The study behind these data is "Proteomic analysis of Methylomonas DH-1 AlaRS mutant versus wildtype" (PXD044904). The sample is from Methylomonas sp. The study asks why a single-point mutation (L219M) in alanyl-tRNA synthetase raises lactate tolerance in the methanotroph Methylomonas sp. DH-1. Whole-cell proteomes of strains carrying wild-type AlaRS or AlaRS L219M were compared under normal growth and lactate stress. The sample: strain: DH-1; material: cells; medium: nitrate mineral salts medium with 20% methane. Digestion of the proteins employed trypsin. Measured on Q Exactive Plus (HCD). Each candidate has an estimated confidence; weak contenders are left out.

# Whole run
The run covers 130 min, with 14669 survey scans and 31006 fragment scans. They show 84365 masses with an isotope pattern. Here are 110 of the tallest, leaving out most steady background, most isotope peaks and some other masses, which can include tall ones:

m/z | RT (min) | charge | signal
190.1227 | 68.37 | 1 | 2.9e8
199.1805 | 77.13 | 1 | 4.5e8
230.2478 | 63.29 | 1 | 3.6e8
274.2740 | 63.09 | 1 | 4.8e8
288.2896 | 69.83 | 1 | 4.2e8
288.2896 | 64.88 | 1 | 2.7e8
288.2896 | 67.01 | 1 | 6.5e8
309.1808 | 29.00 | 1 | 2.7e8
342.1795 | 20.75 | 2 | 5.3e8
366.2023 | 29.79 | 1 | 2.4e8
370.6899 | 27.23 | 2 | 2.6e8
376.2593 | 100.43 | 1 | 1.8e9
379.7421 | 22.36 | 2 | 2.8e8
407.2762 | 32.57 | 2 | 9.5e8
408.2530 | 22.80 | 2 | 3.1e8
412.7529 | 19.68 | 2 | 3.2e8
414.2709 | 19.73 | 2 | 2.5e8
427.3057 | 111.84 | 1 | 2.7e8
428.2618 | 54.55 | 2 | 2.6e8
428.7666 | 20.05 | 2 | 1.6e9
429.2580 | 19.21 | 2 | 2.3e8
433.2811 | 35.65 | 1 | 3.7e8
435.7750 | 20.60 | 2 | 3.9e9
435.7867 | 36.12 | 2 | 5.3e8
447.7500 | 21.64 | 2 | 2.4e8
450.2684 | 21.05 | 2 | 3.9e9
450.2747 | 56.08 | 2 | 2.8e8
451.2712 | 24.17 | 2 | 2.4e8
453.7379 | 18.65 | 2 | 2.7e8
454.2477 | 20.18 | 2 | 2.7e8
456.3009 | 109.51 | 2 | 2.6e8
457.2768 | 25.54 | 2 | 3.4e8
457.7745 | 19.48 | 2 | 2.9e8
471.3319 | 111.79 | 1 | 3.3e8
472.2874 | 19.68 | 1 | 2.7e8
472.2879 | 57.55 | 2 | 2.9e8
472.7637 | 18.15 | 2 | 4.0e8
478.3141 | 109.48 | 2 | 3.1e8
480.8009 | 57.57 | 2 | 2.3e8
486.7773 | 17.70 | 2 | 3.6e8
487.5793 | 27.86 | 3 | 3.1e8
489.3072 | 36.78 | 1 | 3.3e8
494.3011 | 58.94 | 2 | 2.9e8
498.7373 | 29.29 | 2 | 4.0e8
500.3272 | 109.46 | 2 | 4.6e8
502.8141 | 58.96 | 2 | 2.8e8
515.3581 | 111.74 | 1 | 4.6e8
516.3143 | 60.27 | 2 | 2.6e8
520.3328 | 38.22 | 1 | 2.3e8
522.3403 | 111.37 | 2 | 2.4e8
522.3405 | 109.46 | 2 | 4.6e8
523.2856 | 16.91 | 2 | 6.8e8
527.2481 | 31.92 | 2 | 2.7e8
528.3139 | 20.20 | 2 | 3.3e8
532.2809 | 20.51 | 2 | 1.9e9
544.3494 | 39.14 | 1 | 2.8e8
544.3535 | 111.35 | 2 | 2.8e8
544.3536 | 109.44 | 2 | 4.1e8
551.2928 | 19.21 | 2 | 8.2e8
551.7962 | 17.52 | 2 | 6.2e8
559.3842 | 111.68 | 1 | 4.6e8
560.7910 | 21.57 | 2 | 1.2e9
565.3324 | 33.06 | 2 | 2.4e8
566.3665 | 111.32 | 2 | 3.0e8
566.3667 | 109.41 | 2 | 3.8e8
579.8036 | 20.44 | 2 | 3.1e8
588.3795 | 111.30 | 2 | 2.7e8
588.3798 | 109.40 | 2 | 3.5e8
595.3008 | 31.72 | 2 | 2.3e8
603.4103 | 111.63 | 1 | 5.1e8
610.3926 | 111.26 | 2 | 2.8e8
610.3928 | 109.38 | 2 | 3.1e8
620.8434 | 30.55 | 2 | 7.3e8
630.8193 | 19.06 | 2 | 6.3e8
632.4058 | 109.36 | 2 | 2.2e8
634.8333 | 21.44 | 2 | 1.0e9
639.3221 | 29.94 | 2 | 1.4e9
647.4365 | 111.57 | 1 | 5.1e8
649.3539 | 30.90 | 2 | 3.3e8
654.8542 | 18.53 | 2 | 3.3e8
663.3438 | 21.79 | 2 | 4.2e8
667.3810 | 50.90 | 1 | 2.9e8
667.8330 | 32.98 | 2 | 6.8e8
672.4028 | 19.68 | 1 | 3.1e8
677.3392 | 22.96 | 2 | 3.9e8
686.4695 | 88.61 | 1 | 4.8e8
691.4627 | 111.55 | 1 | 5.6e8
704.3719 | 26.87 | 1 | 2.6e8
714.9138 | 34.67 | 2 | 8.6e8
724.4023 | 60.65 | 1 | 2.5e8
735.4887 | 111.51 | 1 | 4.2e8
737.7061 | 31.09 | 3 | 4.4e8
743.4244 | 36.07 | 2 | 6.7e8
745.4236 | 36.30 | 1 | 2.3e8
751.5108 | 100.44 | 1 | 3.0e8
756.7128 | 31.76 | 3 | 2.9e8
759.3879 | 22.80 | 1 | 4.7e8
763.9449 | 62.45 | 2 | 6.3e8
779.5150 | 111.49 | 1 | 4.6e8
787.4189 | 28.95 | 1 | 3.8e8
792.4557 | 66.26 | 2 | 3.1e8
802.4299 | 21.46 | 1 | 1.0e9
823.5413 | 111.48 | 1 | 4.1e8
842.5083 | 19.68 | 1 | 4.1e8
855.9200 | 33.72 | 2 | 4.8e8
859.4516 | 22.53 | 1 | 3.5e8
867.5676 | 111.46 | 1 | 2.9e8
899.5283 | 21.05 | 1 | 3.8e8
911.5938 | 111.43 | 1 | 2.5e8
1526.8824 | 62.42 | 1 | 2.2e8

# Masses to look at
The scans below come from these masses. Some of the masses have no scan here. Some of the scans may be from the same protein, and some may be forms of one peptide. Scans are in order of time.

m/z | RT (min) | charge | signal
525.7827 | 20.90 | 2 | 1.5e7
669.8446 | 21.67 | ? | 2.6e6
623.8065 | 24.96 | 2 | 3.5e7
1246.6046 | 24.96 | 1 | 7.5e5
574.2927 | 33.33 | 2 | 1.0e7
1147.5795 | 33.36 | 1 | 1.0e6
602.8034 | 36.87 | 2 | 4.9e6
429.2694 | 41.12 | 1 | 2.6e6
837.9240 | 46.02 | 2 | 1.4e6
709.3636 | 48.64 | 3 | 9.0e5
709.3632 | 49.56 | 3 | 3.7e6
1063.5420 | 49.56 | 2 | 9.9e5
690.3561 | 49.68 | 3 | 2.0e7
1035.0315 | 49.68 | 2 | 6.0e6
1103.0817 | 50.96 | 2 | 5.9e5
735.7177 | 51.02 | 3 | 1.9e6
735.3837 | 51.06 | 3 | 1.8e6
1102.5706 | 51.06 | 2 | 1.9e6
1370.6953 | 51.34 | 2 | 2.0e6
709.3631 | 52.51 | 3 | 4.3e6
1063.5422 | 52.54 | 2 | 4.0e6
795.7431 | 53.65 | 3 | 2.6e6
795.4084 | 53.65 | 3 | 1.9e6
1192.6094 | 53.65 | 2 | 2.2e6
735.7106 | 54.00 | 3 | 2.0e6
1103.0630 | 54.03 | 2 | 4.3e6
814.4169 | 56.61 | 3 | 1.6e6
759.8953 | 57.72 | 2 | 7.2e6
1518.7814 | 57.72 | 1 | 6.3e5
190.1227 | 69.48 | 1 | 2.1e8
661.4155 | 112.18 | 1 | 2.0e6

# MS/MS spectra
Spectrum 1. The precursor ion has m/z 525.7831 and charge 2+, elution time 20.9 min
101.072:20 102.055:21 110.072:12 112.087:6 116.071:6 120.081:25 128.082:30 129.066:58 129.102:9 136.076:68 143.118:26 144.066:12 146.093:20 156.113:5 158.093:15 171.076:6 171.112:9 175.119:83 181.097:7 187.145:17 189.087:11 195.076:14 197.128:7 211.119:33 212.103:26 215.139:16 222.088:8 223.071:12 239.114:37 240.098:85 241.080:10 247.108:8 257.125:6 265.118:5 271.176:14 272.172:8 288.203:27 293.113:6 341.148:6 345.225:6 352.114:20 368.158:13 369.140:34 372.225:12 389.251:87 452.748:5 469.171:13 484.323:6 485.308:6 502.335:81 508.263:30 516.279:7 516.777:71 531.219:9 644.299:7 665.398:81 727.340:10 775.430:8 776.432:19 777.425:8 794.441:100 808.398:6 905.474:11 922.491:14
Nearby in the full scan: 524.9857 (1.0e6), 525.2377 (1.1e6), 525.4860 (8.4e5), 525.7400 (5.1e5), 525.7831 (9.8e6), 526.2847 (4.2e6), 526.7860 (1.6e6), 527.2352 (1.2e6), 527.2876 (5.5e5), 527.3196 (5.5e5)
Proposed peptides: {"QQEYLTIR": "very strong, 99%"}
Annotated peaks: y6+ (794.441); y3+ (389.251); b2-NH3+ (240.098); y1+ (175.119); y5+ (665.398); y4+ (502.335); p-H2O++ (516.777); immonium Y (136.076); b2-H2O+ (239.114); b3-NH3+ (369.140); y2+ (288.203); immonium E (102.055); a1+ (101.072); y6-H2O+ (776.432); int(LT-CO) (187.145); int(LT) (215.139); y1-NH3+ (158.093); y2-NH3+ (271.176); y7+ (922.491); b3-H2O+ (368.158); y3-NH3+ (372.225); y7-NH3+ (905.474); b4-H2O+ (531.219); int(LT-H2O) (197.128); b5-H2O+ (644.299); y4-H2O+ (484.323); int(EY) (293.113); b2+ (257.125); immonium R-NH3 (112.087); y4-NH3+ (485.308); int(EY-CO) (265.118); y7-H2O++ (452.748)

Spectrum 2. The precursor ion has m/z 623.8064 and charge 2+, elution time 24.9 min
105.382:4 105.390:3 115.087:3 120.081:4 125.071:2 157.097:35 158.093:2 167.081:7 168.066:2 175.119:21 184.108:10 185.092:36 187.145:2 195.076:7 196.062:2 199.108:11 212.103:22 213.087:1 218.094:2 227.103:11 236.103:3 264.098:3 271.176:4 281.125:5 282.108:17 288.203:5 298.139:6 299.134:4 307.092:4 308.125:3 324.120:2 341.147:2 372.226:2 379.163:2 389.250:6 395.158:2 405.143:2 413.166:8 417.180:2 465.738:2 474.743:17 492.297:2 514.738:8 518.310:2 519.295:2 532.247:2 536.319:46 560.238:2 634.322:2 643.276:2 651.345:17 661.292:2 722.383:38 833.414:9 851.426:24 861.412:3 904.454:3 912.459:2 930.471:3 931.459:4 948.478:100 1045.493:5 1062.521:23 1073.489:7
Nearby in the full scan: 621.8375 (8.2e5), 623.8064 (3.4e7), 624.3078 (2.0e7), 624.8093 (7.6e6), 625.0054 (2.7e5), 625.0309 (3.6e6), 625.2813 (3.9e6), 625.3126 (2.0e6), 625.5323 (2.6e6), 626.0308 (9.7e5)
Proposed peptides: {"SPNPEADFTLR": "very strong, 99%"}
Annotated peaks: y8+ (948.478); y4+ (536.319); y6+ (722.383); b2+ (185.092); a2+ (157.097); y7+ (851.426); y9+ (1062.521); int(PN) (212.103); y1+ (175.119); y5+ (651.345); y8++ (474.743); b3-NH3+ (282.108); int(PE-CO) (199.108); int(PE) (227.103); int(PN-CO) (184.108); y7-H2O+ (833.414); int(PEAD) (413.166); b2-H2O+ (167.081); y3+ (389.250); int(PEA) (298.139); y9-NH3+ (1045.493); y2+ (288.203); b3-H2O+ (281.125); y8-NH3+ (931.459); immonium F (120.081); y2-NH3+ (271.176); b3+ (299.134); y8-H2O+ (930.471); int(NPE) (341.147); y8-H2O++ (465.738); b4-NH3+ (379.163); y3-NH3+ (372.226); y4-NH3+ (519.295); y4-H2O+ (518.310); y1-NH3+ (158.093); int(PEADF) (560.238); y5-NH3+ (634.322)

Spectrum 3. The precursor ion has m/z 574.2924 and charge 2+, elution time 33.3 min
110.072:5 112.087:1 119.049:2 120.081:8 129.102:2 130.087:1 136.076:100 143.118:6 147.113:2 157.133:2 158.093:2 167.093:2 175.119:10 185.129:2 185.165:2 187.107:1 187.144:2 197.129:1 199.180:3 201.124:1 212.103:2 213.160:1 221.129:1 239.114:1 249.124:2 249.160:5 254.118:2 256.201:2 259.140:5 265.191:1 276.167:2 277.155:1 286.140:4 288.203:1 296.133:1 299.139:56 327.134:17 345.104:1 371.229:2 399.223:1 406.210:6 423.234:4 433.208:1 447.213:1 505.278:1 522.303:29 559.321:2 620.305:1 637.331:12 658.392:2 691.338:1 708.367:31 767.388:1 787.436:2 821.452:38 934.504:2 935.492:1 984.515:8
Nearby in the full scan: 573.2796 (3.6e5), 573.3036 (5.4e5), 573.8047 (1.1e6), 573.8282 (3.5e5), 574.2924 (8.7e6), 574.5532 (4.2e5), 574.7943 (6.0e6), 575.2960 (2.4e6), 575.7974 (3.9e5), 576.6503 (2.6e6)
Proposed peptides: {"YYIADVFTR": "very strong, 99%"}
Annotated peaks: immonium Y (136.076); a2+ (299.139); y7+ (821.452); y6+ (708.367); y4+ (522.303); b2+ (327.134); y5+ (637.331); y1+ (175.119); immonium F (120.081); y8+ (984.515); y3-NH3+ (406.210); int(YI-CO) (249.160); y2-NH3+ (259.140); y3+ (423.234); int(ADV) (286.140); int(FT) (249.124); y1-NH3+ (158.093); y2+ (276.167); int(IA-CO) (157.133); int(IA) (185.129); int(FT-CO) (221.129); y4-NH3+ (505.278); immonium R-NH3 (112.087); int(YI) (277.155); int(ADVF) (433.208); int(IADV) (399.223); y5-NH3+ (620.305); y6-NH3+ (691.338)
Probable second peptide in the scan: VLFEVGEVVR (2+), giving b2+ (213.160); y5+ (559.321); y6+ (658.392); y7+ (787.436); y8+ (934.504)

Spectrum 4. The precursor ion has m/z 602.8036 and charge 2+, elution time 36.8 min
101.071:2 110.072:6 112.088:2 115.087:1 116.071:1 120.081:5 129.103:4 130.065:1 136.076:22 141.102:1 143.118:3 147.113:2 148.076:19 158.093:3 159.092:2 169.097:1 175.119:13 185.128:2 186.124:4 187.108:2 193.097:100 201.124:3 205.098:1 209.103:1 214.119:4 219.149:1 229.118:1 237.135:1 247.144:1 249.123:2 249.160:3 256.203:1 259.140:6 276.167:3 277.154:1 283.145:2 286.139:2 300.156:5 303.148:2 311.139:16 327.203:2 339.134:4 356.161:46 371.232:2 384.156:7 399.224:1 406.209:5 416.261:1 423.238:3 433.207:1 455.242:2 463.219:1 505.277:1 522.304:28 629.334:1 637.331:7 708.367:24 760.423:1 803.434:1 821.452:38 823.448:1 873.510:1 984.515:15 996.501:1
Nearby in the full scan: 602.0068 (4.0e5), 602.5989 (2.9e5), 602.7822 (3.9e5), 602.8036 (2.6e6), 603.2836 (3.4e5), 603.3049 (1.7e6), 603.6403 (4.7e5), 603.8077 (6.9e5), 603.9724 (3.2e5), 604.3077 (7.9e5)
Relative to scan 3, this peptide measures about 57.02 Da heavier. The peaks in common include scan 3's y1+, y2+, y3+, y4+, y5+, y6+, y7+ and y8+. Shifted by that mass: that scan's b2+ to 384.156.
Proposed peptides: {"(+57.02)-YYIADVFTR": "strong, 85%"}
Annotated peaks: a1+ (193.097); a2+ (356.161); y7+ (821.452); y4+ (522.304); y6+ (708.367); immonium Y (136.076); y8+ (984.515); y1+ (175.119); b2+ (384.156); y5+ (637.331); y2-NH3+ (259.140); immonium F (120.081); y3-NH3+ (406.209); int(IAD) (300.156); y1-NH3+ (158.093); y3+ (423.238); y2+ (276.167); int(YI-CO) (249.160); int(ADV) (286.139); immonium R-NH3 (112.088); int(FT) (249.123); int(IA) (185.128); int(IADV) (399.224); int(VF) (247.144); int(YI) (277.154); y4-NH3+ (505.277); int(YIAD) (463.219); int(VF-CO) (219.149); int(ADVF) (433.207)

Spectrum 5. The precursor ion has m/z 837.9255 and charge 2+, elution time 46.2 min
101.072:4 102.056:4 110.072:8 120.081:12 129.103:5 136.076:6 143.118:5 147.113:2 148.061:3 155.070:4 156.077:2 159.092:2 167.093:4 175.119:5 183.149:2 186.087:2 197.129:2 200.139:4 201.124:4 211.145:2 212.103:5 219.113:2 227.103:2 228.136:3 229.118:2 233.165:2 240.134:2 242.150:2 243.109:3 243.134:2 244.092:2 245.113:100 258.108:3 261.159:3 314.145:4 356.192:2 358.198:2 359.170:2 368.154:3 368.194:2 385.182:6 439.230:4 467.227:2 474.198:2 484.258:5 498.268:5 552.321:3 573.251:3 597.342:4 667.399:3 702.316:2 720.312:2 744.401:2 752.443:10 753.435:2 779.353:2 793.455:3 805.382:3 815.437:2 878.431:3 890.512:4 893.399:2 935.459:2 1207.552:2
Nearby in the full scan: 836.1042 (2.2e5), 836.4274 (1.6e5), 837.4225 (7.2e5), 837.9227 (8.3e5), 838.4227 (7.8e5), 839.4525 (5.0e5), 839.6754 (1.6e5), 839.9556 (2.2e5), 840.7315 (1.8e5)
Proposed peptides: {"VGGQAAIFAEGSIDLPE picked at isotope +1": "strong, 85%"}
Annotated peaks: y2+ (245.113); immonium F (120.081); a2+ (129.103); b6+ (484.258); immonium Q (101.072); int(SI) (201.124); int(GGQA) (314.145); b7+ (597.342); immonium E (102.056); int(GGQ) (243.109); int(AEG) (258.108); y1+ (148.061); int(IF) (261.159); b9+ (815.437); int(ID) (229.118); int(GQ) (186.087); int(LP-CO) (183.149); b8+ (744.401); int(IF-CO) (233.165); int(LP) (211.145); y2-H2O+ (227.103); b6-NH3+ (467.227); y3+ (358.198); int(FA) (219.113)

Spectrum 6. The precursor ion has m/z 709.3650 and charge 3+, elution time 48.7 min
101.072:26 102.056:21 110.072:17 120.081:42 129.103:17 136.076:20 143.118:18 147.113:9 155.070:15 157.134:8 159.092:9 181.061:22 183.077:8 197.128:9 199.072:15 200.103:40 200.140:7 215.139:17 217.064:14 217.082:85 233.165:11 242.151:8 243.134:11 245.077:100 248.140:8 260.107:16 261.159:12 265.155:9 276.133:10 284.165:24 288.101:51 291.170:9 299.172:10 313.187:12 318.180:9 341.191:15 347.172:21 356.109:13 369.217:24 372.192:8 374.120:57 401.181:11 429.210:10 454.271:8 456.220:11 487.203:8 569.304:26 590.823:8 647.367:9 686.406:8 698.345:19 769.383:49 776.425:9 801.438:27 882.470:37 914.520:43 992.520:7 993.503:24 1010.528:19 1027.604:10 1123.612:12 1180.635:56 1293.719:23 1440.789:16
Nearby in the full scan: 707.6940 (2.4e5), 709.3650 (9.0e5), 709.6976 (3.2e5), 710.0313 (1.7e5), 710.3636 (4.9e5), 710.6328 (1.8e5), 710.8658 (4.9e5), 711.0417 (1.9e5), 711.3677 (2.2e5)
Proposed peptides: {"DEELAQFLGLQIAELDH(+57.02)K": "strong, 90%"}
Annotated peaks: b2+ (245.077); a2+ (217.082); b3+ (374.120); y10+ (1180.635); y6+ (769.383); immonium F (120.081); int(AQ) (200.103); y7+ (882.470); immonium Q (101.072); y4+ (569.304); y8-NH3+ (993.503); y11+ (1293.719); immonium E (102.056); int(AQF) (347.172); y5+ (698.345); y8+ (1010.528); int(EL-CO) (215.139); y1-H2O+ (129.103); immonium H (110.072); y12+ (1440.789); y2+ (341.191); b3-H2O+ (356.109); int(FL) (261.159); int(LAQ) (313.187); y9+ (1123.612); y3+ (456.220); int(FL-CO) (233.165); int(EL) (243.134); int(QF) (276.133); int(GLQ) (299.172); int(FLG) (318.180); y1+ (147.113); y11++ (647.367); int(LQ) (242.151); int(QF-CO) (248.140); y10++ (590.823); b4+ (487.203); y8-H2O+ (992.520)

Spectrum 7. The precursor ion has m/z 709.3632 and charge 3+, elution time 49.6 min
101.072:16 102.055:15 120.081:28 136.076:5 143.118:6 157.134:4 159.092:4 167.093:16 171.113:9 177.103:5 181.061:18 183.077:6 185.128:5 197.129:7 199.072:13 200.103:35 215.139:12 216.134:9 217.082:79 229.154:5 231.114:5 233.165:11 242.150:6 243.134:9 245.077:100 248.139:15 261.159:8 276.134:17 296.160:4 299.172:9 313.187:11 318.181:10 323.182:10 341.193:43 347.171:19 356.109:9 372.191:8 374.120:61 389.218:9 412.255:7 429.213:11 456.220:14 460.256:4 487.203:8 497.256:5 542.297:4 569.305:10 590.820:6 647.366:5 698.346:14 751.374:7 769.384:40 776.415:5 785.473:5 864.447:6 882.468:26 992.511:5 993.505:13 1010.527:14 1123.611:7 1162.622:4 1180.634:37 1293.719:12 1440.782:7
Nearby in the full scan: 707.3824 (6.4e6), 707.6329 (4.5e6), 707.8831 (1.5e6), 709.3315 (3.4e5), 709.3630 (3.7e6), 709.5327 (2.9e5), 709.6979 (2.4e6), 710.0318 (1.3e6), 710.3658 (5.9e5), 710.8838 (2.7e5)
The same precursor as scan 6. The peaks in common include scan 6's y7+, y8+, y9+, y10+, y10++, y11+, y11++ and y12+.
Proposed peptides: {"DEELAQFLGLQIAELDH(+57.02)K": "moderate, 75%"}
Annotated peaks: b2+ (245.077); a2+ (217.082); b3+ (374.120); y2+ (341.193); y6+ (769.384); y10+ (1180.634); int(AQ) (200.103); immonium F (120.081); y7+ (882.468); int(AQF) (347.171); int(QF) (276.134); immonium Q (101.072); immonium E (102.055); int(QF-CO) (248.139); y8+ (1010.527); y5+ (698.346); y3+ (456.220); y8-NH3+ (993.505); int(EL-CO) (215.139); y11+ (1293.719); int(LAQ) (313.187); int(FL-CO) (233.165); y4+ (569.305); int(FLG) (318.181); y2-H2O+ (323.182); b3-H2O+ (356.109); int(EL) (243.134); int(GLQ) (299.172); int(QFL) (389.218); int(LG) (171.113); b4+ (487.203); int(FL) (261.159); y9+ (1123.611); y12+ (1440.782); int(LGLQ) (412.255); y6-H2O+ (751.374); int(LQ) (242.150); y10++ (590.820); int(LG-CO) (143.118); y11++ (647.366); int(LA) (185.128); y8-NH3++ (497.256); y8-H2O+ (992.511); y13-NH3++ (776.415); y10-H2O+ (1162.622); int(LAQF) (460.256); int(LA-CO) (157.134)

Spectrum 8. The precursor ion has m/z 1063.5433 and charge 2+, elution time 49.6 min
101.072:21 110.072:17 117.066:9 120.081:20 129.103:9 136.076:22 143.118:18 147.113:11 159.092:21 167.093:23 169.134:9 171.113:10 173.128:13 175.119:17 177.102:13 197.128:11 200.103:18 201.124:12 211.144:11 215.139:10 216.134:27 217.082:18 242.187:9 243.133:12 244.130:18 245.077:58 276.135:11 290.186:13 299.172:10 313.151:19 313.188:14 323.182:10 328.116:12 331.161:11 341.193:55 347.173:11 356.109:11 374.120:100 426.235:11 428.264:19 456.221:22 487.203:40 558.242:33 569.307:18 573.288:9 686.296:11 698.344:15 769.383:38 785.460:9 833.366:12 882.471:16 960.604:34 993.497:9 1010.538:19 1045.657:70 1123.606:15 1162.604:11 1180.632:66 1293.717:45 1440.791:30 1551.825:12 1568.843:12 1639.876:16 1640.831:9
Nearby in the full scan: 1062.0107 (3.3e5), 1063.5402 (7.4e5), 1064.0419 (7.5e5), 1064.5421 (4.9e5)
Same neutral mass as scan 6, at another charge. Recurring here: scan 6's y5+, y6+, y7+, y8+, y9+, y10+, y11+ and y12+.
Proposed peptides: {"DEELAQFLGLQIAELDH(+57.02)K": "strong, 90%"}
Annotated peaks: b3+ (374.120); y10+ (1180.632); b2+ (245.077); y2+ (341.193); y11+ (1293.717); b4+ (487.203); y6+ (769.383); b5+ (558.242); y12+ (1440.791); y3+ (456.221); immonium Q (101.072); immonium F (120.081); y8+ (1010.538); int(LG-CO) (143.118); a2+ (217.082); y4+ (569.307); int(AQ) (200.103); immonium H (110.072); y7+ (882.471); y14+ (1639.876); y9+ (1123.606); y5+ (698.344); int(LAQ) (313.188); int(EL) (243.133); b7+ (833.366); y13-NH3+ (1551.825); y13+ (1568.843); y1+ (147.113); int(AQF) (347.173); b3-H2O+ (356.109); b6+ (686.296); int(QF) (276.135); int(EL-CO) (215.139); y2-H2O+ (323.182); int(GLQ) (299.172); int(LG) (171.113); y1-H2O+ (129.103); y8-NH3+ (993.497)

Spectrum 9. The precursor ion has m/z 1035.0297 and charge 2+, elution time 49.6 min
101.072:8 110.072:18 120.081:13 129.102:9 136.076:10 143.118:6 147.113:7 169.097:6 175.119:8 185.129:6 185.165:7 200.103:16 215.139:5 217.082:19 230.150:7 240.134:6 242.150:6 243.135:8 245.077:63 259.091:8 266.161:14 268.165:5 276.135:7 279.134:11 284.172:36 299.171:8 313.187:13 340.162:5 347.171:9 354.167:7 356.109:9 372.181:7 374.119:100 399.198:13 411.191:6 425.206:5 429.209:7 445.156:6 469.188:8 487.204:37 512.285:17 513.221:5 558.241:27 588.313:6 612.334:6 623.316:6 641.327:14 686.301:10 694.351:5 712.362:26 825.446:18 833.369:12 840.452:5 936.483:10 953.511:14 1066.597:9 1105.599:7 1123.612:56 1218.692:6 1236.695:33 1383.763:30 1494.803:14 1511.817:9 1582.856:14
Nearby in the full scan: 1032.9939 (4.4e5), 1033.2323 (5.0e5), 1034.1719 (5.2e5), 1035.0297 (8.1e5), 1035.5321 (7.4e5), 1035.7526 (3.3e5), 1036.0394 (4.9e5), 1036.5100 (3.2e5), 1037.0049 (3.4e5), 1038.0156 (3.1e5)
Compared with scan 8, the neutral mass is about 57.03 Da lighter. The peaks in common include that scan's b2+, b3+, b4+, b5+, b6+, b7+ and y1+. Moved by the same mass: that scan's y2+ to 284.172, y3+ to 399.198, y4+ to 512.285, y5+ to 641.327, y6+ to 712.362.
Proposed peptides: {"DEELAQFLGLQIAELDHK": "very strong, 99%"}
Annotated peaks: b3+ (374.119); b2+ (245.077); y10+ (1123.612); b4+ (487.204); y2+ (284.172); y11+ (1236.695); y12+ (1383.763); b5+ (558.241); y6+ (712.362); a2+ (217.082); y7+ (825.446); immonium H (110.072); y4+ (512.285); int(AQ) (200.103); y5+ (641.327); y13-NH3+ (1494.803); y8+ (953.511); y2-H2O+ (266.161); y14+ (1582.856); immonium F (120.081); y3+ (399.198); int(LAQ) (313.187); b7+ (833.369); y8-NH3+ (936.483); b6+ (686.301); y13+ (1511.817); int(AQF) (347.171); y9+ (1066.597); b3-H2O+ (356.109); y1-H2O+ (129.102); int(GLQ) (299.171); immonium Q (101.072); int(EL) (243.135); b4-H2O+ (469.188); int(EE) (259.091); int(QF) (276.135); y10-H2O+ (1105.599); y1+ (147.113); int(LA) (185.129); y11-H2O+ (1218.692); int(LQ) (242.150); y5-H2O+ (623.316); int(EL-CO) (215.139); y6-H2O+ (694.351)

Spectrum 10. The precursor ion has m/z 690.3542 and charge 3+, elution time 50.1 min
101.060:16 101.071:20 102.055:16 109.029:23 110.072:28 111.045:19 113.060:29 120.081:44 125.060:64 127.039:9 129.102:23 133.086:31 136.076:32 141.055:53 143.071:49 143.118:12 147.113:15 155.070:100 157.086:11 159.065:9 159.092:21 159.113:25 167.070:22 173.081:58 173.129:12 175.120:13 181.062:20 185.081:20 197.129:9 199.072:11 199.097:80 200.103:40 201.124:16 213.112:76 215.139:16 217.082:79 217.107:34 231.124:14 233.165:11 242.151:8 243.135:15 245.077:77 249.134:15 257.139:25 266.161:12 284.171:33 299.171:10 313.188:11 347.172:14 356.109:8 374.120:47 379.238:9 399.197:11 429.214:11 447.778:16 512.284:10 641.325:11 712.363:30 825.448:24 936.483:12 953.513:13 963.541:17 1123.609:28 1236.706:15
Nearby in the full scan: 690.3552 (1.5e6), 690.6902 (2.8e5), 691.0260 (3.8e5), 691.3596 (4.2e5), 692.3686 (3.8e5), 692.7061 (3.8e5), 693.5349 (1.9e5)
Same neutral mass as scan 9, at another charge and at about the same time. The peaks in common include that scan's y3+, y4+, y5+, y6+, y7+, y8+, y10+ and y11+.
Proposed peptides: {"DEELAQFLGLQIAELDHK": "very strong, 99%"}
Annotated peaks: a2+ (217.082); b2+ (245.077); b3+ (374.120); immonium F (120.081); y3++ (200.103); y2+ (284.171); y6+ (712.363); y10+ (1123.609); immonium H (110.072); y7+ (825.448); y1-H2O+ (129.102); immonium Q (101.071); immonium E (102.055); y1+ (147.113); y11+ (1236.706); int(AQF) (347.172); y8+ (953.513); y8-NH3+ (936.483); y2-H2O+ (266.161); y5+ (641.325); int(LAQ) (313.188); y3+ (399.197); int(GLQ) (299.171); y4+ (512.284); b3-H2O+ (356.109)

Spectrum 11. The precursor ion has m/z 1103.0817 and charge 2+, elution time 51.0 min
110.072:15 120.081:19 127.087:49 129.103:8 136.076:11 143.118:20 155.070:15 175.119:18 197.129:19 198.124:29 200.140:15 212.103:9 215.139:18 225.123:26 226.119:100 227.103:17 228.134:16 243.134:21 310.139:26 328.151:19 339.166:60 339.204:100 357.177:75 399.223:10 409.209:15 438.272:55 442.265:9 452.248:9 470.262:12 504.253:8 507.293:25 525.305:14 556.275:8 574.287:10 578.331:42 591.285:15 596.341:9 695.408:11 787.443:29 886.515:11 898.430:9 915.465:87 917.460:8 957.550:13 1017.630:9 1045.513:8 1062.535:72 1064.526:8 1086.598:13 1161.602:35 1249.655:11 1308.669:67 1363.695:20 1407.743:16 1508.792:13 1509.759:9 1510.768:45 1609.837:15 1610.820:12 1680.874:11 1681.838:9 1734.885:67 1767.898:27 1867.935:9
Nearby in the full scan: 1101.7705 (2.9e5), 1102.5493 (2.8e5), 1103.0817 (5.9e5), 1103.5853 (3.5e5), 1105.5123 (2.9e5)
Proposed peptides: {"ELNLPETVFVFPNLSSANGR picked at isotope +1": "strong, 90%"}
Annotated peaks: y9+ (915.465); b3+ (357.177); y10+ (1062.535); y12+ (1308.669); y16+ (1734.885); b3-H2O+ (339.166); int(LNLP) (438.272); y11+ (1161.602); int(PET-H2O) (310.139); b2-H2O+ (225.123); b2+ (243.134); immonium F (120.081); int(PET) (328.151); y1+ (175.119); a2+ (215.139); int(PE) (227.103); int(LN) (228.134); y13+ (1407.743); y6+ (591.285); int(LN-CO) (200.140); y14+ (1508.792); b4+ (470.262); int(PETVF) (574.287); int(PN) (212.103); b4-H2O+ (452.248); a4+ (442.265); y5+ (504.253); y10-NH3+ (1045.513)

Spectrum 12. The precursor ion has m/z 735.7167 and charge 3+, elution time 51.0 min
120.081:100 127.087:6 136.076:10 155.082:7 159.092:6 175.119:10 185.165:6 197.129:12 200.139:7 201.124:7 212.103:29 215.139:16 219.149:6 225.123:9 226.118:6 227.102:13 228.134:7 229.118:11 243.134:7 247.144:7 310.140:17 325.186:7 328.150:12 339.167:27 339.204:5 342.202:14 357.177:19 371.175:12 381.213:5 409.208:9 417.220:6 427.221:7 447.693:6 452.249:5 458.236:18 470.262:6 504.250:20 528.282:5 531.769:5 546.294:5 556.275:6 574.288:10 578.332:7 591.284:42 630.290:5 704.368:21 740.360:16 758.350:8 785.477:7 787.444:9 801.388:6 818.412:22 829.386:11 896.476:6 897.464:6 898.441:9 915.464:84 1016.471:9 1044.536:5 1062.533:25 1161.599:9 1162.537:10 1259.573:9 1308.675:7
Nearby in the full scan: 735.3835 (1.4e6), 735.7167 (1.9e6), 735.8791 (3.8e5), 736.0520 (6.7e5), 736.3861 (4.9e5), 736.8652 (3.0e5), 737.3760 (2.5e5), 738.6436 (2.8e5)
Proposed peptides: {"ELNLPETVFVFPNLSSANGR picked at isotope +1": "very strong, 99%"}
Annotated peaks: immonium F (120.081); y9+ (915.464); y6+ (591.284); int(PN) (212.103); b3-H2O+ (339.167); y10+ (1062.533); y8+ (818.412); y7+ (704.368); y5+ (504.250); b3+ (357.177); y9++ (458.236); int(PET-H2O) (310.140); a2+ (215.139); int(PE) (227.102); int(PET) (328.150); y1+ (175.119); int(PETVF) (574.288); b2-H2O+ (225.123); y9-NH3+ (898.441); y11+ (1161.599); int(NLP) (325.186); int(PETV) (427.221); int(LN-CO) (200.139); y12+ (1308.675); int(LN) (228.134); int(TV) (201.124); int(VF) (247.144); b2+ (243.134); y4+ (417.220); int(VF-CO) (219.149); b8+ (896.476); b4+ (470.262); y8-NH3+ (801.388); b4-H2O+ (452.249); y10++ (531.769)

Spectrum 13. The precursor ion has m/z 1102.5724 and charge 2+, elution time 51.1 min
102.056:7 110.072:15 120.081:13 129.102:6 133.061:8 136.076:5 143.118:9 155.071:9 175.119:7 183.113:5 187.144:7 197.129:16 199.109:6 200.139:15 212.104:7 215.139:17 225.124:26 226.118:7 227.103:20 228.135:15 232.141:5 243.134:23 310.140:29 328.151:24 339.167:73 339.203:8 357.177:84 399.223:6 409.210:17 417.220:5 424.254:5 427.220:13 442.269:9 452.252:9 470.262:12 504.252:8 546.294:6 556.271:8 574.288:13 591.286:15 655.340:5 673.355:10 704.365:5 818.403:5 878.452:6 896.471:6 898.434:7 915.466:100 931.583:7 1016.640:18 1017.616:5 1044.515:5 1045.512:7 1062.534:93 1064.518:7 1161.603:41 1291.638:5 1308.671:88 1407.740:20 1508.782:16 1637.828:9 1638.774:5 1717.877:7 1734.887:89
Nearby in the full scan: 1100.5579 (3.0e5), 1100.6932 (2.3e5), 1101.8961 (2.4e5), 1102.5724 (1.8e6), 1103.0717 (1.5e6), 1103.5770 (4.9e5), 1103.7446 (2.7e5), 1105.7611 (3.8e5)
Proposed peptides: {"ELNLPETVFVFPNLSSANGR": "very strong, 99%"}
Annotated peaks: y9+ (915.466); y10+ (1062.534); y16+ (1734.887); y12+ (1308.671); b3+ (357.177); b3-H2O+ (339.167); y11+ (1161.603); int(PET-H2O) (310.140); b2-H2O+ (225.124); int(PET) (328.151); b2+ (243.134); y13+ (1407.740); int(PE) (227.103); a2+ (215.139); y14+ (1508.782); y6+ (591.286); int(LN-CO) (200.139); int(LN) (228.135); immonium F (120.081); int(PETV) (427.220); int(PETVF) (574.288); b4+ (470.262); int(PETVFV) (673.355); y15+ (1637.828); b4-H2O+ (452.252); a4+ (442.269); y5+ (504.252); y9-NH3+ (898.434); y1+ (175.119); a1+ (102.056); y10-NH3+ (1045.512); int(PN) (212.104); b8+ (896.471); int(PE-CO) (199.109); y7+ (704.365); y4+ (417.220); y2+ (232.141); y12-NH3+ (1291.638); y10-H2O+ (1044.515)

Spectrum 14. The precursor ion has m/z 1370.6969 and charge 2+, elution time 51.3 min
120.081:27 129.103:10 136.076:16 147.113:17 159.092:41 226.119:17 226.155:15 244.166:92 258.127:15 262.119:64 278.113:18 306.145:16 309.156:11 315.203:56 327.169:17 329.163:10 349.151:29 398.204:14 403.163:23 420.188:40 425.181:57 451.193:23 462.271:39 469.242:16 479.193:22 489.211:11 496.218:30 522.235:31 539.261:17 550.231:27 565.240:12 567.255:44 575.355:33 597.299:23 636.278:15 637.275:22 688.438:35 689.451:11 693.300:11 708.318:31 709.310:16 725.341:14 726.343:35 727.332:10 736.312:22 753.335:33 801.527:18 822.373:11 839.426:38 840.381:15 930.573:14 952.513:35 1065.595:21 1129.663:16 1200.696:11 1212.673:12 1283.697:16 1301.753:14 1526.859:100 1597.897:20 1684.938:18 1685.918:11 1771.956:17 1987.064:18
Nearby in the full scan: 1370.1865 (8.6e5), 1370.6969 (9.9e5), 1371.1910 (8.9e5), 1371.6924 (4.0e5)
Proposed peptides: {"FNYAAWSQSSAPQTAAQEILLFAPK picked at isotope +1": "very strong, 99%"}
Annotated peaks: y14+ (1526.859); y2+ (244.166); b2+ (262.119); b3+ (425.181); y3+ (315.203); b5+ (567.255); immonium W (159.092); int(NYAA) (420.188); y4+ (462.271); y6+ (688.438); a6+ M+1 (726.343); y5+ (575.355); b6+ (753.335); b4+ (496.218); int(NYA) (349.151); immonium F (120.081); b5-NH3+ (550.231); int(PQTAAQ) (597.299); b6-NH3+ (736.312); b4-NH3+ (479.193); y15+ (1597.897); int(NY) (278.113); y16+ (1684.938); y19+ (1987.064); y7+ (801.527); y1+ (147.113); int(PQT) (327.169); y17+ (1771.956); int(PQ) (226.119); a5+ (539.261); y10+ (1129.663); int(PQTAA) (469.242); int(YAA) (306.145); immonium Y (136.076); y2-H2O+ (226.155); a6+ (725.341); y12+ (1301.753); int(APQT) (398.204); y8+ (930.573); y11+ (1200.696); int(WSQS) (489.211); int(PQT-H2O) (309.156); y1-H2O+ (129.103); int(AAW) (329.163)

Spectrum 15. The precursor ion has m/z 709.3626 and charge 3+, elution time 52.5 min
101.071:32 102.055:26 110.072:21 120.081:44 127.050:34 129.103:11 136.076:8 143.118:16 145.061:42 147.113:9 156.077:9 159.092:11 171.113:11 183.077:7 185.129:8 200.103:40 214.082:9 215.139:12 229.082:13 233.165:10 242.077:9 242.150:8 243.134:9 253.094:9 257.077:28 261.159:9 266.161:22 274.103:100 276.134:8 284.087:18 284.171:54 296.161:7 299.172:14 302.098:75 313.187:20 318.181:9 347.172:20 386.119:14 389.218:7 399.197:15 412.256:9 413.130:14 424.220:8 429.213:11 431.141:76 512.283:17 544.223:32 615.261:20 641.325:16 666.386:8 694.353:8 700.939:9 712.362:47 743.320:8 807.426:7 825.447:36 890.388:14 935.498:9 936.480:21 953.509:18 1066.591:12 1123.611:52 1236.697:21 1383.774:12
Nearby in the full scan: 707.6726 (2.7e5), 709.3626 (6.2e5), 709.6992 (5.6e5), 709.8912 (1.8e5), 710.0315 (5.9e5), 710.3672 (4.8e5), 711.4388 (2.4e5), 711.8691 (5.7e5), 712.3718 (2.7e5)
Relative to scan 9, this peptide measures about 57.02 Da heavier. The peaks in common include that scan's y5+, y6+, y7+, y8+, y9+, y10+, y11+ and y12+. Shifted by that mass: that scan's b2+ to 302.098, b3+ to 431.141, b4+ to 544.223, b5+ to 615.261, b6+ to 743.320.
Proposed peptides: {"(+57.02)-DEELAQFLGLQIAELDHK": "moderate, 65%"}
Annotated peaks: a2+ (274.103); b3+ (431.141); b2+ (302.098); y2+ (284.171); y10+ (1123.611); y6+ (712.362); immonium F (120.081); a1+ (145.061); y3++ (200.103); y7+ (825.447); immonium Q (101.071); b4+ (544.223); immonium E (102.055); y2-H2O+ (266.161); y11+ (1236.697); y8-NH3+ (936.480); immonium H (110.072); int(LAQ) (313.187); int(AQF) (347.172); b5+ (615.261); y8+ (953.509); b2-H2O+ (284.087); y4+ (512.283); y5+ (641.325); int(LG-CO) (143.118); y3+ (399.197); int(GLQ) (299.172); b3-H2O+ (413.130); b7+ (890.388); y12+ (1383.774); y9+ (1066.591); int(EL-CO) (215.139); y1-H2O+ (129.103); int(LG) (171.113); int(FL-CO) (233.165); int(EL) (243.134); int(FLG) (318.181); y1+ (147.113); int(DH) (253.094); int(FL) (261.159); int(LGLQ) (412.256); y8-H2O+ (935.498); int(LQ) (242.150); b6+ (743.320); int(LA) (185.129); y6-H2O+ (694.353); int(QF) (276.134); int(QFL) (389.218)

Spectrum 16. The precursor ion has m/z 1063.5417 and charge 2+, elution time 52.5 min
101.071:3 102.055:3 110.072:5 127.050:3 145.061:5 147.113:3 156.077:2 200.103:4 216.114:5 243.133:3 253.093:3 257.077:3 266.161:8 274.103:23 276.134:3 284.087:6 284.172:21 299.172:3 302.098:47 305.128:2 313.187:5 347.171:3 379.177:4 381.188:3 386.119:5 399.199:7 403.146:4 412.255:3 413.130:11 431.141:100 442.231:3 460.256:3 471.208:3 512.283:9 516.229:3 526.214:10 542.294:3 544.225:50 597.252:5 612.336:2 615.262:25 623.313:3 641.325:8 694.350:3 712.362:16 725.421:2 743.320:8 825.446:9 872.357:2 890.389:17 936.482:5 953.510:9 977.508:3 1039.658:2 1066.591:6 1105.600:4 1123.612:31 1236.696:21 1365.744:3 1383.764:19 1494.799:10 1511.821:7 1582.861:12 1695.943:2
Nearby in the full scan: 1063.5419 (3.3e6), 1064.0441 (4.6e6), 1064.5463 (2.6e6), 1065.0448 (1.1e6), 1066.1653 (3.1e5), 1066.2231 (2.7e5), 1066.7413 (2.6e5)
Relative to scan 9, this peptide measures about 57.02 Da heavier. The peaks in common include that scan's y7+, y8+, y9+, y10+, y11+, y12+, y13+ and y14+. Moved by the same mass: that scan's b2+ to 302.098, b3+ to 431.141, b4+ to 544.225, b5+ to 615.262, b6+ to 743.320.
Proposed peptides: {"(+57.02)-DEELAQFLGLQIAELDHK": "moderate, 75%"}
Annotated peaks: b3+ (431.141); b4+ (544.225); b2+ (302.098); y10+ (1123.612); b5+ (615.262); a2+ (274.103); y2+ (284.172); y11+ (1236.696); y12+ (1383.764); b7+ (890.389); y6+ (712.362); y14+ (1582.861); b3-H2O+ (413.130); y13-NH3+ (1494.799); b4-H2O+ (526.214); y7+ (825.446); y4+ (512.283); y8+ (953.510); y2-H2O+ (266.161); y5+ (641.325); b6+ (743.320); y3+ (399.199); y13+ (1511.821); b2-H2O+ (284.087); y9+ (1066.591); a1+ (145.061); immonium H (110.072); b5-H2O+ (597.252); y8-NH3+ (936.482); int(LAQ) (313.187); y10-H2O+ (1105.600); int(AQ) (200.103); a3+ (403.146); int(GLQ) (299.172); int(AQF) (347.171); int(ELAQ) (442.231); a4+ (516.229); immonium Q (101.071); int(LGLQ) (412.255); int(EL) (243.133); y12-H2O+ (1365.744); int(DH) (253.093); y1+ (147.113); y5-H2O+ (623.313); y3-H2O+ (381.188); y6-H2O+ (694.350); immonium E (102.055); int(LAQF) (460.256); int(QF) (276.134); y15+ (1695.943)

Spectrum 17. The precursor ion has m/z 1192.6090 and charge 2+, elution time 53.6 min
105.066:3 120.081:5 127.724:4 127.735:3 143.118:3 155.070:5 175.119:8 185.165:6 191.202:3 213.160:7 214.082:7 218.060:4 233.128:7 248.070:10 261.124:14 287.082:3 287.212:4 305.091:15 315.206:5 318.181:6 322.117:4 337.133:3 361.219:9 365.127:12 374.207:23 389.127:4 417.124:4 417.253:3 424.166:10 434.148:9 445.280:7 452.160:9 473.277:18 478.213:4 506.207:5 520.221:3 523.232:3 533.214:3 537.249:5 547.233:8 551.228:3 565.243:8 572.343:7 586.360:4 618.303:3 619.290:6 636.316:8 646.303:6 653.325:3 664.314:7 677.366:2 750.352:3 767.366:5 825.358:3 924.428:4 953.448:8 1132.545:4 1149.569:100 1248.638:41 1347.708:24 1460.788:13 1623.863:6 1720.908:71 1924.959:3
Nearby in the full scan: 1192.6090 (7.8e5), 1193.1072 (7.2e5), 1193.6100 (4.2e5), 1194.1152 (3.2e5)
Proposed peptides: {"LVSC(+57.02)GFPYLVVPVWNYESVR": "very strong, 99%"}
Annotated peaks: y9+ (1149.569); y14+ (1720.908); y10+ (1248.638); y11+ (1347.708); int(PYL) (374.207); int(PYLV) (473.277); int(SC(+57.02)G) (305.091); int(PY) (261.124); y12+ (1460.788); int(C(+57.02)GF) (365.127); int(SC(+57.02)) (248.070); y3+ (361.219); int(SC(+57.02)GF) (452.160); a6+ (636.316); y7+ (953.448); y1+ (175.119); b2+ (213.160); int(PYLVV) (572.343); int(PY-CO) (233.128); b6+ (664.314); b6-H2O+ (646.303); y13+ (1623.863); a2+ (185.165); y6+ (767.366); immonium F (120.081); int(C(+57.02)G) (218.060); y9-NH3+ (1132.545); b8+ (924.428); y5+ (653.325); int(SC(+57.02)G-H2O) (287.082)

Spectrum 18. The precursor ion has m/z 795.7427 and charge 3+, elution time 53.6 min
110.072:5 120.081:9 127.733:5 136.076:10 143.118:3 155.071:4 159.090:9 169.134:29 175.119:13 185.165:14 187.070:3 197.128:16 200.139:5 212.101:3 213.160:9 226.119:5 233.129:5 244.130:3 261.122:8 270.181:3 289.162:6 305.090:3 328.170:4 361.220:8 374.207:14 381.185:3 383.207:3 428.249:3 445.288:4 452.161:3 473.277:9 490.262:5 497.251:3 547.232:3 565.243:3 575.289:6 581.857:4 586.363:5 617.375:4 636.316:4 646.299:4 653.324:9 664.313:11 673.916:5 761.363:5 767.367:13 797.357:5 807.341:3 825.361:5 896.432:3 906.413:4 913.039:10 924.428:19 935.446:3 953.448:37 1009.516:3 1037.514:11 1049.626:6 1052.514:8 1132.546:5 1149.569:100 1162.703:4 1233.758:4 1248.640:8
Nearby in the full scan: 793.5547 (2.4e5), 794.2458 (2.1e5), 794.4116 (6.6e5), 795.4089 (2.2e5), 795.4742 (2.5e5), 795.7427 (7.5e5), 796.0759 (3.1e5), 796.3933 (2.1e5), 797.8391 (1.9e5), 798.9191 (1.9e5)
Proposed peptides: {"LVSC(+57.02)GFPYLVVPVWNYESVR picked at isotope +1": "very strong, 99%"}
Annotated peaks: y9+ (1149.569); y7+ (953.448); int(VP-CO) (169.134); b8+ (924.428); int(VP) (197.128); int(PYL) (374.207); a2+ (185.165); y6+ (767.367); y1+ (175.119); b9+ (1037.514); b6+ (664.313); immonium Y (136.076); int(PYLV) (473.277); immonium W (159.090); immonium F (120.081); b2+ (213.160); y5+ (653.324); int(PY) (261.122); y8+ (1052.514); y10+ (1248.640); y3+ (361.220); y9++ (575.289); y4+ (490.262); b7+ (761.363); int(PY-CO) (233.129); y9-NH3+ (1132.546); a6+ (636.316); b6-H2O+ (646.299); b8-H2O+ (906.413); a9+ (1009.516); a8+ (896.432); int(SC(+57.02)G) (305.090); int(PVWN) (497.251); int(PVW) (383.207); int(SC(+57.02)GF) (452.161)

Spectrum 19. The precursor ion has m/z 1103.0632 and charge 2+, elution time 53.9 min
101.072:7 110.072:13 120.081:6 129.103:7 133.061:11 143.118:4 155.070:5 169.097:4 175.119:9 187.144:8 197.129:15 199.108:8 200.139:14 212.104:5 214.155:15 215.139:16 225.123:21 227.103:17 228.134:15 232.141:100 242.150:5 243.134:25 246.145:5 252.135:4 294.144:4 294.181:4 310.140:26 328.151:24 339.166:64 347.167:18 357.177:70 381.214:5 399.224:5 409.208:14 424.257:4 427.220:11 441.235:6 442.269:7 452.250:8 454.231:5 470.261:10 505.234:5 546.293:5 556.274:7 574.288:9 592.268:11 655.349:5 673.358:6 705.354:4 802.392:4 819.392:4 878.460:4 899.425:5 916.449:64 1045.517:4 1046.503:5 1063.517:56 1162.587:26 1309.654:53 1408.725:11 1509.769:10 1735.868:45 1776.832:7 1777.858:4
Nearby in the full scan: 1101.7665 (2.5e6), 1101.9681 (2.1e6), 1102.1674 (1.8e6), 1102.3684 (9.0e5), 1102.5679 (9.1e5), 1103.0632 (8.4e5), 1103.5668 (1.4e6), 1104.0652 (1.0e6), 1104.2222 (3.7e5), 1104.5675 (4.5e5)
Relative to scan 13, the neutral mass is about 0.98 Da heavier. Recurring here: scan 13's b2+, b3+, b4+, y1+ and y2+. Shifted by that mass: that scan's y5+ to 505.234, y6+ to 592.268, y7+ to 705.354, y9+ to 916.449, y10+ to 1063.517.
Proposed peptides: {"ELNLPETVFVFPNLSSAN(+0.98)GR": "very strong, 99%"}
Annotated peaks: y2+ (232.141); b3+ (357.177); b3-H2O+ (339.166); y9+ (916.449); y10+ (1063.517); y12+ (1309.654); y16+ (1735.868); int(PET-H2O) (310.140); y11+ (1162.587); b2+ (243.134); int(PET) (328.151); b2-H2O+ (225.123); y3+ (347.167); int(PE) (227.103); a2+ (215.139); int(LN) (228.134); int(LN-CO) (200.139); y13+ (1408.725); int(PETV) (427.220); y6+ (592.268); b4+ (470.261); y14+ (1509.769); int(PETVF) (574.288); y1+ (175.119); b4-H2O+ (452.250); int(PE-CO) (199.108); a4+ (442.269); int(PETVFV) (673.358); immonium F (120.081); int(LPET) (441.235); int(PN) (212.104); y5+ (505.234); y9-NH3+ (899.425); int(NLPE) (454.231); y7+ (705.354); y8+ (819.392); b8-H2O+ (878.460)

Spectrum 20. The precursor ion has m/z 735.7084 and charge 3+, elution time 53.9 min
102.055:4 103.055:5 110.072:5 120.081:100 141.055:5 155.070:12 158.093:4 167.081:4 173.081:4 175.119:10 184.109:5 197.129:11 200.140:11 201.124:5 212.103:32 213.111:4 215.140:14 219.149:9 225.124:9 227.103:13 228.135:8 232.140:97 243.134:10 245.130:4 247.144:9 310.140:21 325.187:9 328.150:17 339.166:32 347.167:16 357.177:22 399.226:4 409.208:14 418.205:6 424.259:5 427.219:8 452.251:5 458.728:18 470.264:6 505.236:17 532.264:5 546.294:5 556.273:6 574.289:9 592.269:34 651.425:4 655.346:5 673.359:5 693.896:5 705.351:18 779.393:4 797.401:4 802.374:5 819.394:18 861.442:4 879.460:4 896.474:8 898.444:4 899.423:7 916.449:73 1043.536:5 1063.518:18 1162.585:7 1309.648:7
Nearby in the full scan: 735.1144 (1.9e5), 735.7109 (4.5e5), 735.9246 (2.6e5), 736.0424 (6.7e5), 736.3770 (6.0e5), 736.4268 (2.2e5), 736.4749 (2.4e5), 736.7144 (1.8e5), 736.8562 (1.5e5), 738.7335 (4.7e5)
The same neutral mass as scan 19, at another charge and at about the same time. Recurring here: that scan's y5+, y6+, y7+, y8+, y9+, y10+, y11+ and y12+.
Proposed peptides: {"ELNLPETVFVFPNLSSAN(+0.98)GR": "very strong, 99%"}
Annotated peaks: immonium F (120.081); y2+ (232.140); y9+ (916.449); y6+ (592.269); b3-H2O+ (339.166); int(PN) (212.103); b3+ (357.177); int(PET-H2O) (310.140); y8+ (819.394); y7+ (705.351); y9++ (458.728); y10+ (1063.518); y5+ (505.236); int(PET) (328.150); y3+ (347.167); a2+ (215.140); int(PE) (227.103); int(LN-CO) (200.140); y1+ (175.119); b2+ (243.134); int(NLP) (325.187); int(PETVF) (574.289); int(VF-CO) (219.149); int(VF) (247.144); b2-H2O+ (225.124); b8+ (896.474); int(PETV) (427.219); int(LN) (228.135); y11+ (1162.585); y12+ (1309.648); y9-NH3+ (899.423); b4+ (470.264); y4+ (418.205); int(PETVFV) (673.359); int(TV) (201.124); b4-H2O+ (452.251); y8-NH3+ (802.374); y10++ (532.264); b9+ (1043.536); int(PN-CO) (184.109); y9-H2O+ (898.444); int(FP) (245.130); b7+ (797.401); y1-NH3+ (158.093); a1+ (102.055); b7-H2O+ (779.393)

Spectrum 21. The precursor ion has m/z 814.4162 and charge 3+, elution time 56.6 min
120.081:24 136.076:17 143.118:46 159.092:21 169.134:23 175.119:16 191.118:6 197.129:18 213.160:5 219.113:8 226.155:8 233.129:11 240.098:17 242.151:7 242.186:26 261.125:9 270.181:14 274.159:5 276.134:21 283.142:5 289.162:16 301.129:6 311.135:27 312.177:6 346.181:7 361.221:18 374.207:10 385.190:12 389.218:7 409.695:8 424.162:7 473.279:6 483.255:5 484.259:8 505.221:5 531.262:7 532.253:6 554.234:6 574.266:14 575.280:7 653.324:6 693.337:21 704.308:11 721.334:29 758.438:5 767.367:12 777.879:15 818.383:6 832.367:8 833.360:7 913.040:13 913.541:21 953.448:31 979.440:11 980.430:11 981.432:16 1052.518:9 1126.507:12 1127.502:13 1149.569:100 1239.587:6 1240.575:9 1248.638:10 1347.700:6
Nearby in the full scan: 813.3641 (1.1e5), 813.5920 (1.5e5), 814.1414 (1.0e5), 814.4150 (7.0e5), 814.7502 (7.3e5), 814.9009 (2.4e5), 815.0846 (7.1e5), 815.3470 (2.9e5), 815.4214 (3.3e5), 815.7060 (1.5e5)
Compared with scan 17, this peptide measures about 57.02 Da heavier. The peaks in common include scan 17's y1+, y3+, y5+, y6+, y7+, y9+, y10+ and y11+. Shifted by that mass: that scan's b2+ to 270.181, b6+ to 721.334.
Proposed peptides: {"(+57.02)-LVSC(+57.02)GFPYLVVPVWNYESVR": "moderate, 70%"}
Annotated peaks: y9+ (1149.569); a1+ (143.118); y7+ (953.448); b6+ (721.334); a2+ (242.186); immonium F (120.081); int(VP-CO) (169.134); immonium W (159.092); a6+ (693.337); y3+ (361.221); int(VP) (197.129); immonium Y (136.076); y1+ (175.119); b2+ (270.181); b5+ (574.266); y6+ (767.367); int(PY-CO) (233.129); int(PYL) (374.207); y10+ (1248.638); int(PY) (261.125); y8+ (1052.518); int(WN) (301.129); int(PYLV) (473.279); y11+ (1347.700); y5+ (653.324); b7+ (818.383); int(LV) (213.160)

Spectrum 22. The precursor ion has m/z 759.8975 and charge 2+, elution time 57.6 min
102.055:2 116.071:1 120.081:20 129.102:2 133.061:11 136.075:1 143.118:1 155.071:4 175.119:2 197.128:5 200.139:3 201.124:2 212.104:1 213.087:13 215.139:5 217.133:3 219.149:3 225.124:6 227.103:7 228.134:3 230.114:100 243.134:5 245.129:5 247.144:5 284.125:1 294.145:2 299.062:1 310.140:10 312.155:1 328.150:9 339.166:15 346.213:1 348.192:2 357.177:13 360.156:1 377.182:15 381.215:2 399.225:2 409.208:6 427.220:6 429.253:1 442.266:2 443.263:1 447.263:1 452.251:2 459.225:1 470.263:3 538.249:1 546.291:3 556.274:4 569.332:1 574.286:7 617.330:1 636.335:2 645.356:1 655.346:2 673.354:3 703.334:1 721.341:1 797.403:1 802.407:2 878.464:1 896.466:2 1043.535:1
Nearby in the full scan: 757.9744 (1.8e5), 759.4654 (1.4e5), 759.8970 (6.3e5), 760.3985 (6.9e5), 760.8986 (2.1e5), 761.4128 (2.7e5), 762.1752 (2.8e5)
Compared with scan 13, this peptide measures about 685.35 Da lighter. Recurring here: scan 13's b2+, b3+, b4+ and b8+. Moved by the same mass: scan 13's y9+ to 230.114 (y2+ here), y10+ to 377.182 (y3+ here).
Proposed peptides: {"ELNLPETVFVFPN": "very strong, 99%"}
Annotated peaks: y2+ (230.114); immonium F (120.081); b3-H2O+ (339.166); y3+ (377.182); y2-NH3+ (213.087); b3+ (357.177); y1+ (133.061); int(PET-H2O) (310.140); int(PET) (328.150); int(PETVF) (574.286); int(PE) (227.103); int(PETV) (427.220); b2-H2O+ (225.124); a2+ (215.139); b2+ (243.134); int(FP) (245.129); int(VF) (247.144); int(LN-CO) (200.139); int(LN) (228.134); int(PETVFV) (673.354); int(FP-CO) (217.133); b4+ (470.263); int(VF-CO) (219.149); int(TV) (201.124); int(TVF) (348.192); b4-H2O+ (452.251); b8+ (896.466); a4+ (442.266); a1+ (102.055); int(VFV) (346.213); y4-NH3+ (459.225); y3-NH3+ (360.156); b9+ (1043.535); b8-H2O+ (878.464); b7+ (797.403); y2-H2O+ (212.104); int(TVFV) (447.263)

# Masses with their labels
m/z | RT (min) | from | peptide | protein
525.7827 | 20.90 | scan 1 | QQEYLTIR | Phenazine biosynthesis protein PhzF (A0A177P8X2)
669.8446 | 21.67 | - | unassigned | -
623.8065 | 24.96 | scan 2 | SPNPEADFTLR | Phenazine biosynthesis protein PhzF (A0A177P8X2)
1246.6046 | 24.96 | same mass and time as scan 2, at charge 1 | SPNPEADFTLR | Phenazine biosynthesis protein PhzF (A0A177P8X2)
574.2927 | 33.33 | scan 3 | YYIADVFTR | Phenazine biosynthesis protein PhzF (A0A177P8X2)
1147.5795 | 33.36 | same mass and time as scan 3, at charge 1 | YYIADVFTR | Phenazine biosynthesis protein PhzF (A0A177P8X2)
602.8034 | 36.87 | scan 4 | (+57.02)-YYIADVFTR | Phenazine biosynthesis protein PhzF (A0A177P8X2)
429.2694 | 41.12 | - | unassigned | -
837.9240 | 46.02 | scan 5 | VGGQAAIFAEGSIDLPE picked at isotope +1 | Phenazine biosynthesis protein PhzF (A0A177P8X2)
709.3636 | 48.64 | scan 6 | DEELAQFLGLQIAELDH(+57.02)K | Phenazine biosynthesis protein PhzF (A0A177P8X2)
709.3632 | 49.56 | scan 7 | DEELAQFLGLQIAELDH(+57.02)K (uncertain) | Phenazine biosynthesis protein PhzF (A0A177P8X2), if the peptide is right
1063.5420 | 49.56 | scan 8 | DEELAQFLGLQIAELDH(+57.02)K | Phenazine biosynthesis protein PhzF (A0A177P8X2)
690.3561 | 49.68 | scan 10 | DEELAQFLGLQIAELDHK | Phenazine biosynthesis protein PhzF (A0A177P8X2)
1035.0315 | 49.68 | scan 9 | DEELAQFLGLQIAELDHK | Phenazine biosynthesis protein PhzF (A0A177P8X2)
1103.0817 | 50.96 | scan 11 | ELNLPETVFVFPNLSSANGR picked at isotope +1 | Phenazine biosynthesis protein PhzF (A0A177P8X2)
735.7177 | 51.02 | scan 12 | ELNLPETVFVFPNLSSANGR picked at isotope +1 | Phenazine biosynthesis protein PhzF (A0A177P8X2)
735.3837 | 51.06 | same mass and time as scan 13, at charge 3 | ELNLPETVFVFPNLSSANGR | Phenazine biosynthesis protein PhzF (A0A177P8X2)
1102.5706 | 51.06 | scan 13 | ELNLPETVFVFPNLSSANGR | Phenazine biosynthesis protein PhzF (A0A177P8X2)
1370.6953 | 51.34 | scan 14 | FNYAAWSQSSAPQTAAQEILLFAPK picked at isotope +1 | Phenazine biosynthesis protein PhzF (A0A177P8X2)
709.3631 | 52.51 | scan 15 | (+57.02)-DEELAQFLGLQIAELDHK (uncertain) | Phenazine biosynthesis protein PhzF (A0A177P8X2), if the peptide is right
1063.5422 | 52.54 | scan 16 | (+57.02)-DEELAQFLGLQIAELDHK (uncertain) | Phenazine biosynthesis protein PhzF (A0A177P8X2), if the peptide is right
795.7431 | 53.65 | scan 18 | LVSC(+57.02)GFPYLVVPVWNYESVR picked at isotope +1 | Phenazine biosynthesis protein PhzF (A0A177P8X2)
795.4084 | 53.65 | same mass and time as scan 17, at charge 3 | LVSC(+57.02)GFPYLVVPVWNYESVR | Phenazine biosynthesis protein PhzF (A0A177P8X2)
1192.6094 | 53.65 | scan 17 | LVSC(+57.02)GFPYLVVPVWNYESVR | Phenazine biosynthesis protein PhzF (A0A177P8X2)
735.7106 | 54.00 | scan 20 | ELNLPETVFVFPNLSSAN(+0.98)GR | Phenazine biosynthesis protein PhzF (A0A177P8X2)
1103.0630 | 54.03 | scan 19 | ELNLPETVFVFPNLSSAN(+0.98)GR | Phenazine biosynthesis protein PhzF (A0A177P8X2)
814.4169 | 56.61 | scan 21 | (+57.02)-LVSC(+57.02)GFPYLVVPVWNYESVR (uncertain) | Phenazine biosynthesis protein PhzF (A0A177P8X2), if the peptide is right
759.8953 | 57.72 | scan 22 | ELNLPETVFVFPN | Phenazine biosynthesis protein PhzF (A0A177P8X2)
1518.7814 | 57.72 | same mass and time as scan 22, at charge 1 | ELNLPETVFVFPN | Phenazine biosynthesis protein PhzF (A0A177P8X2)
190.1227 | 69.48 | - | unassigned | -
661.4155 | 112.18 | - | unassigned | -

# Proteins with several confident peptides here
- Scans 1, 2, 3, 4, 5, 6, 8, 9, 10, 11, 12, 13, 14, 17, 18, 19, 20 and 22: 9 peptides of Phenazine biosynthesis protein PhzF (A1356_00395, A0A177P8X2, Methylomonas koyamae). These scans cover residues 5-13, 41-60, 140-157, 163-182, 186-221 and 281-305 of its 305 residues. Scans 7, 15, 16 and 21 may belong here too.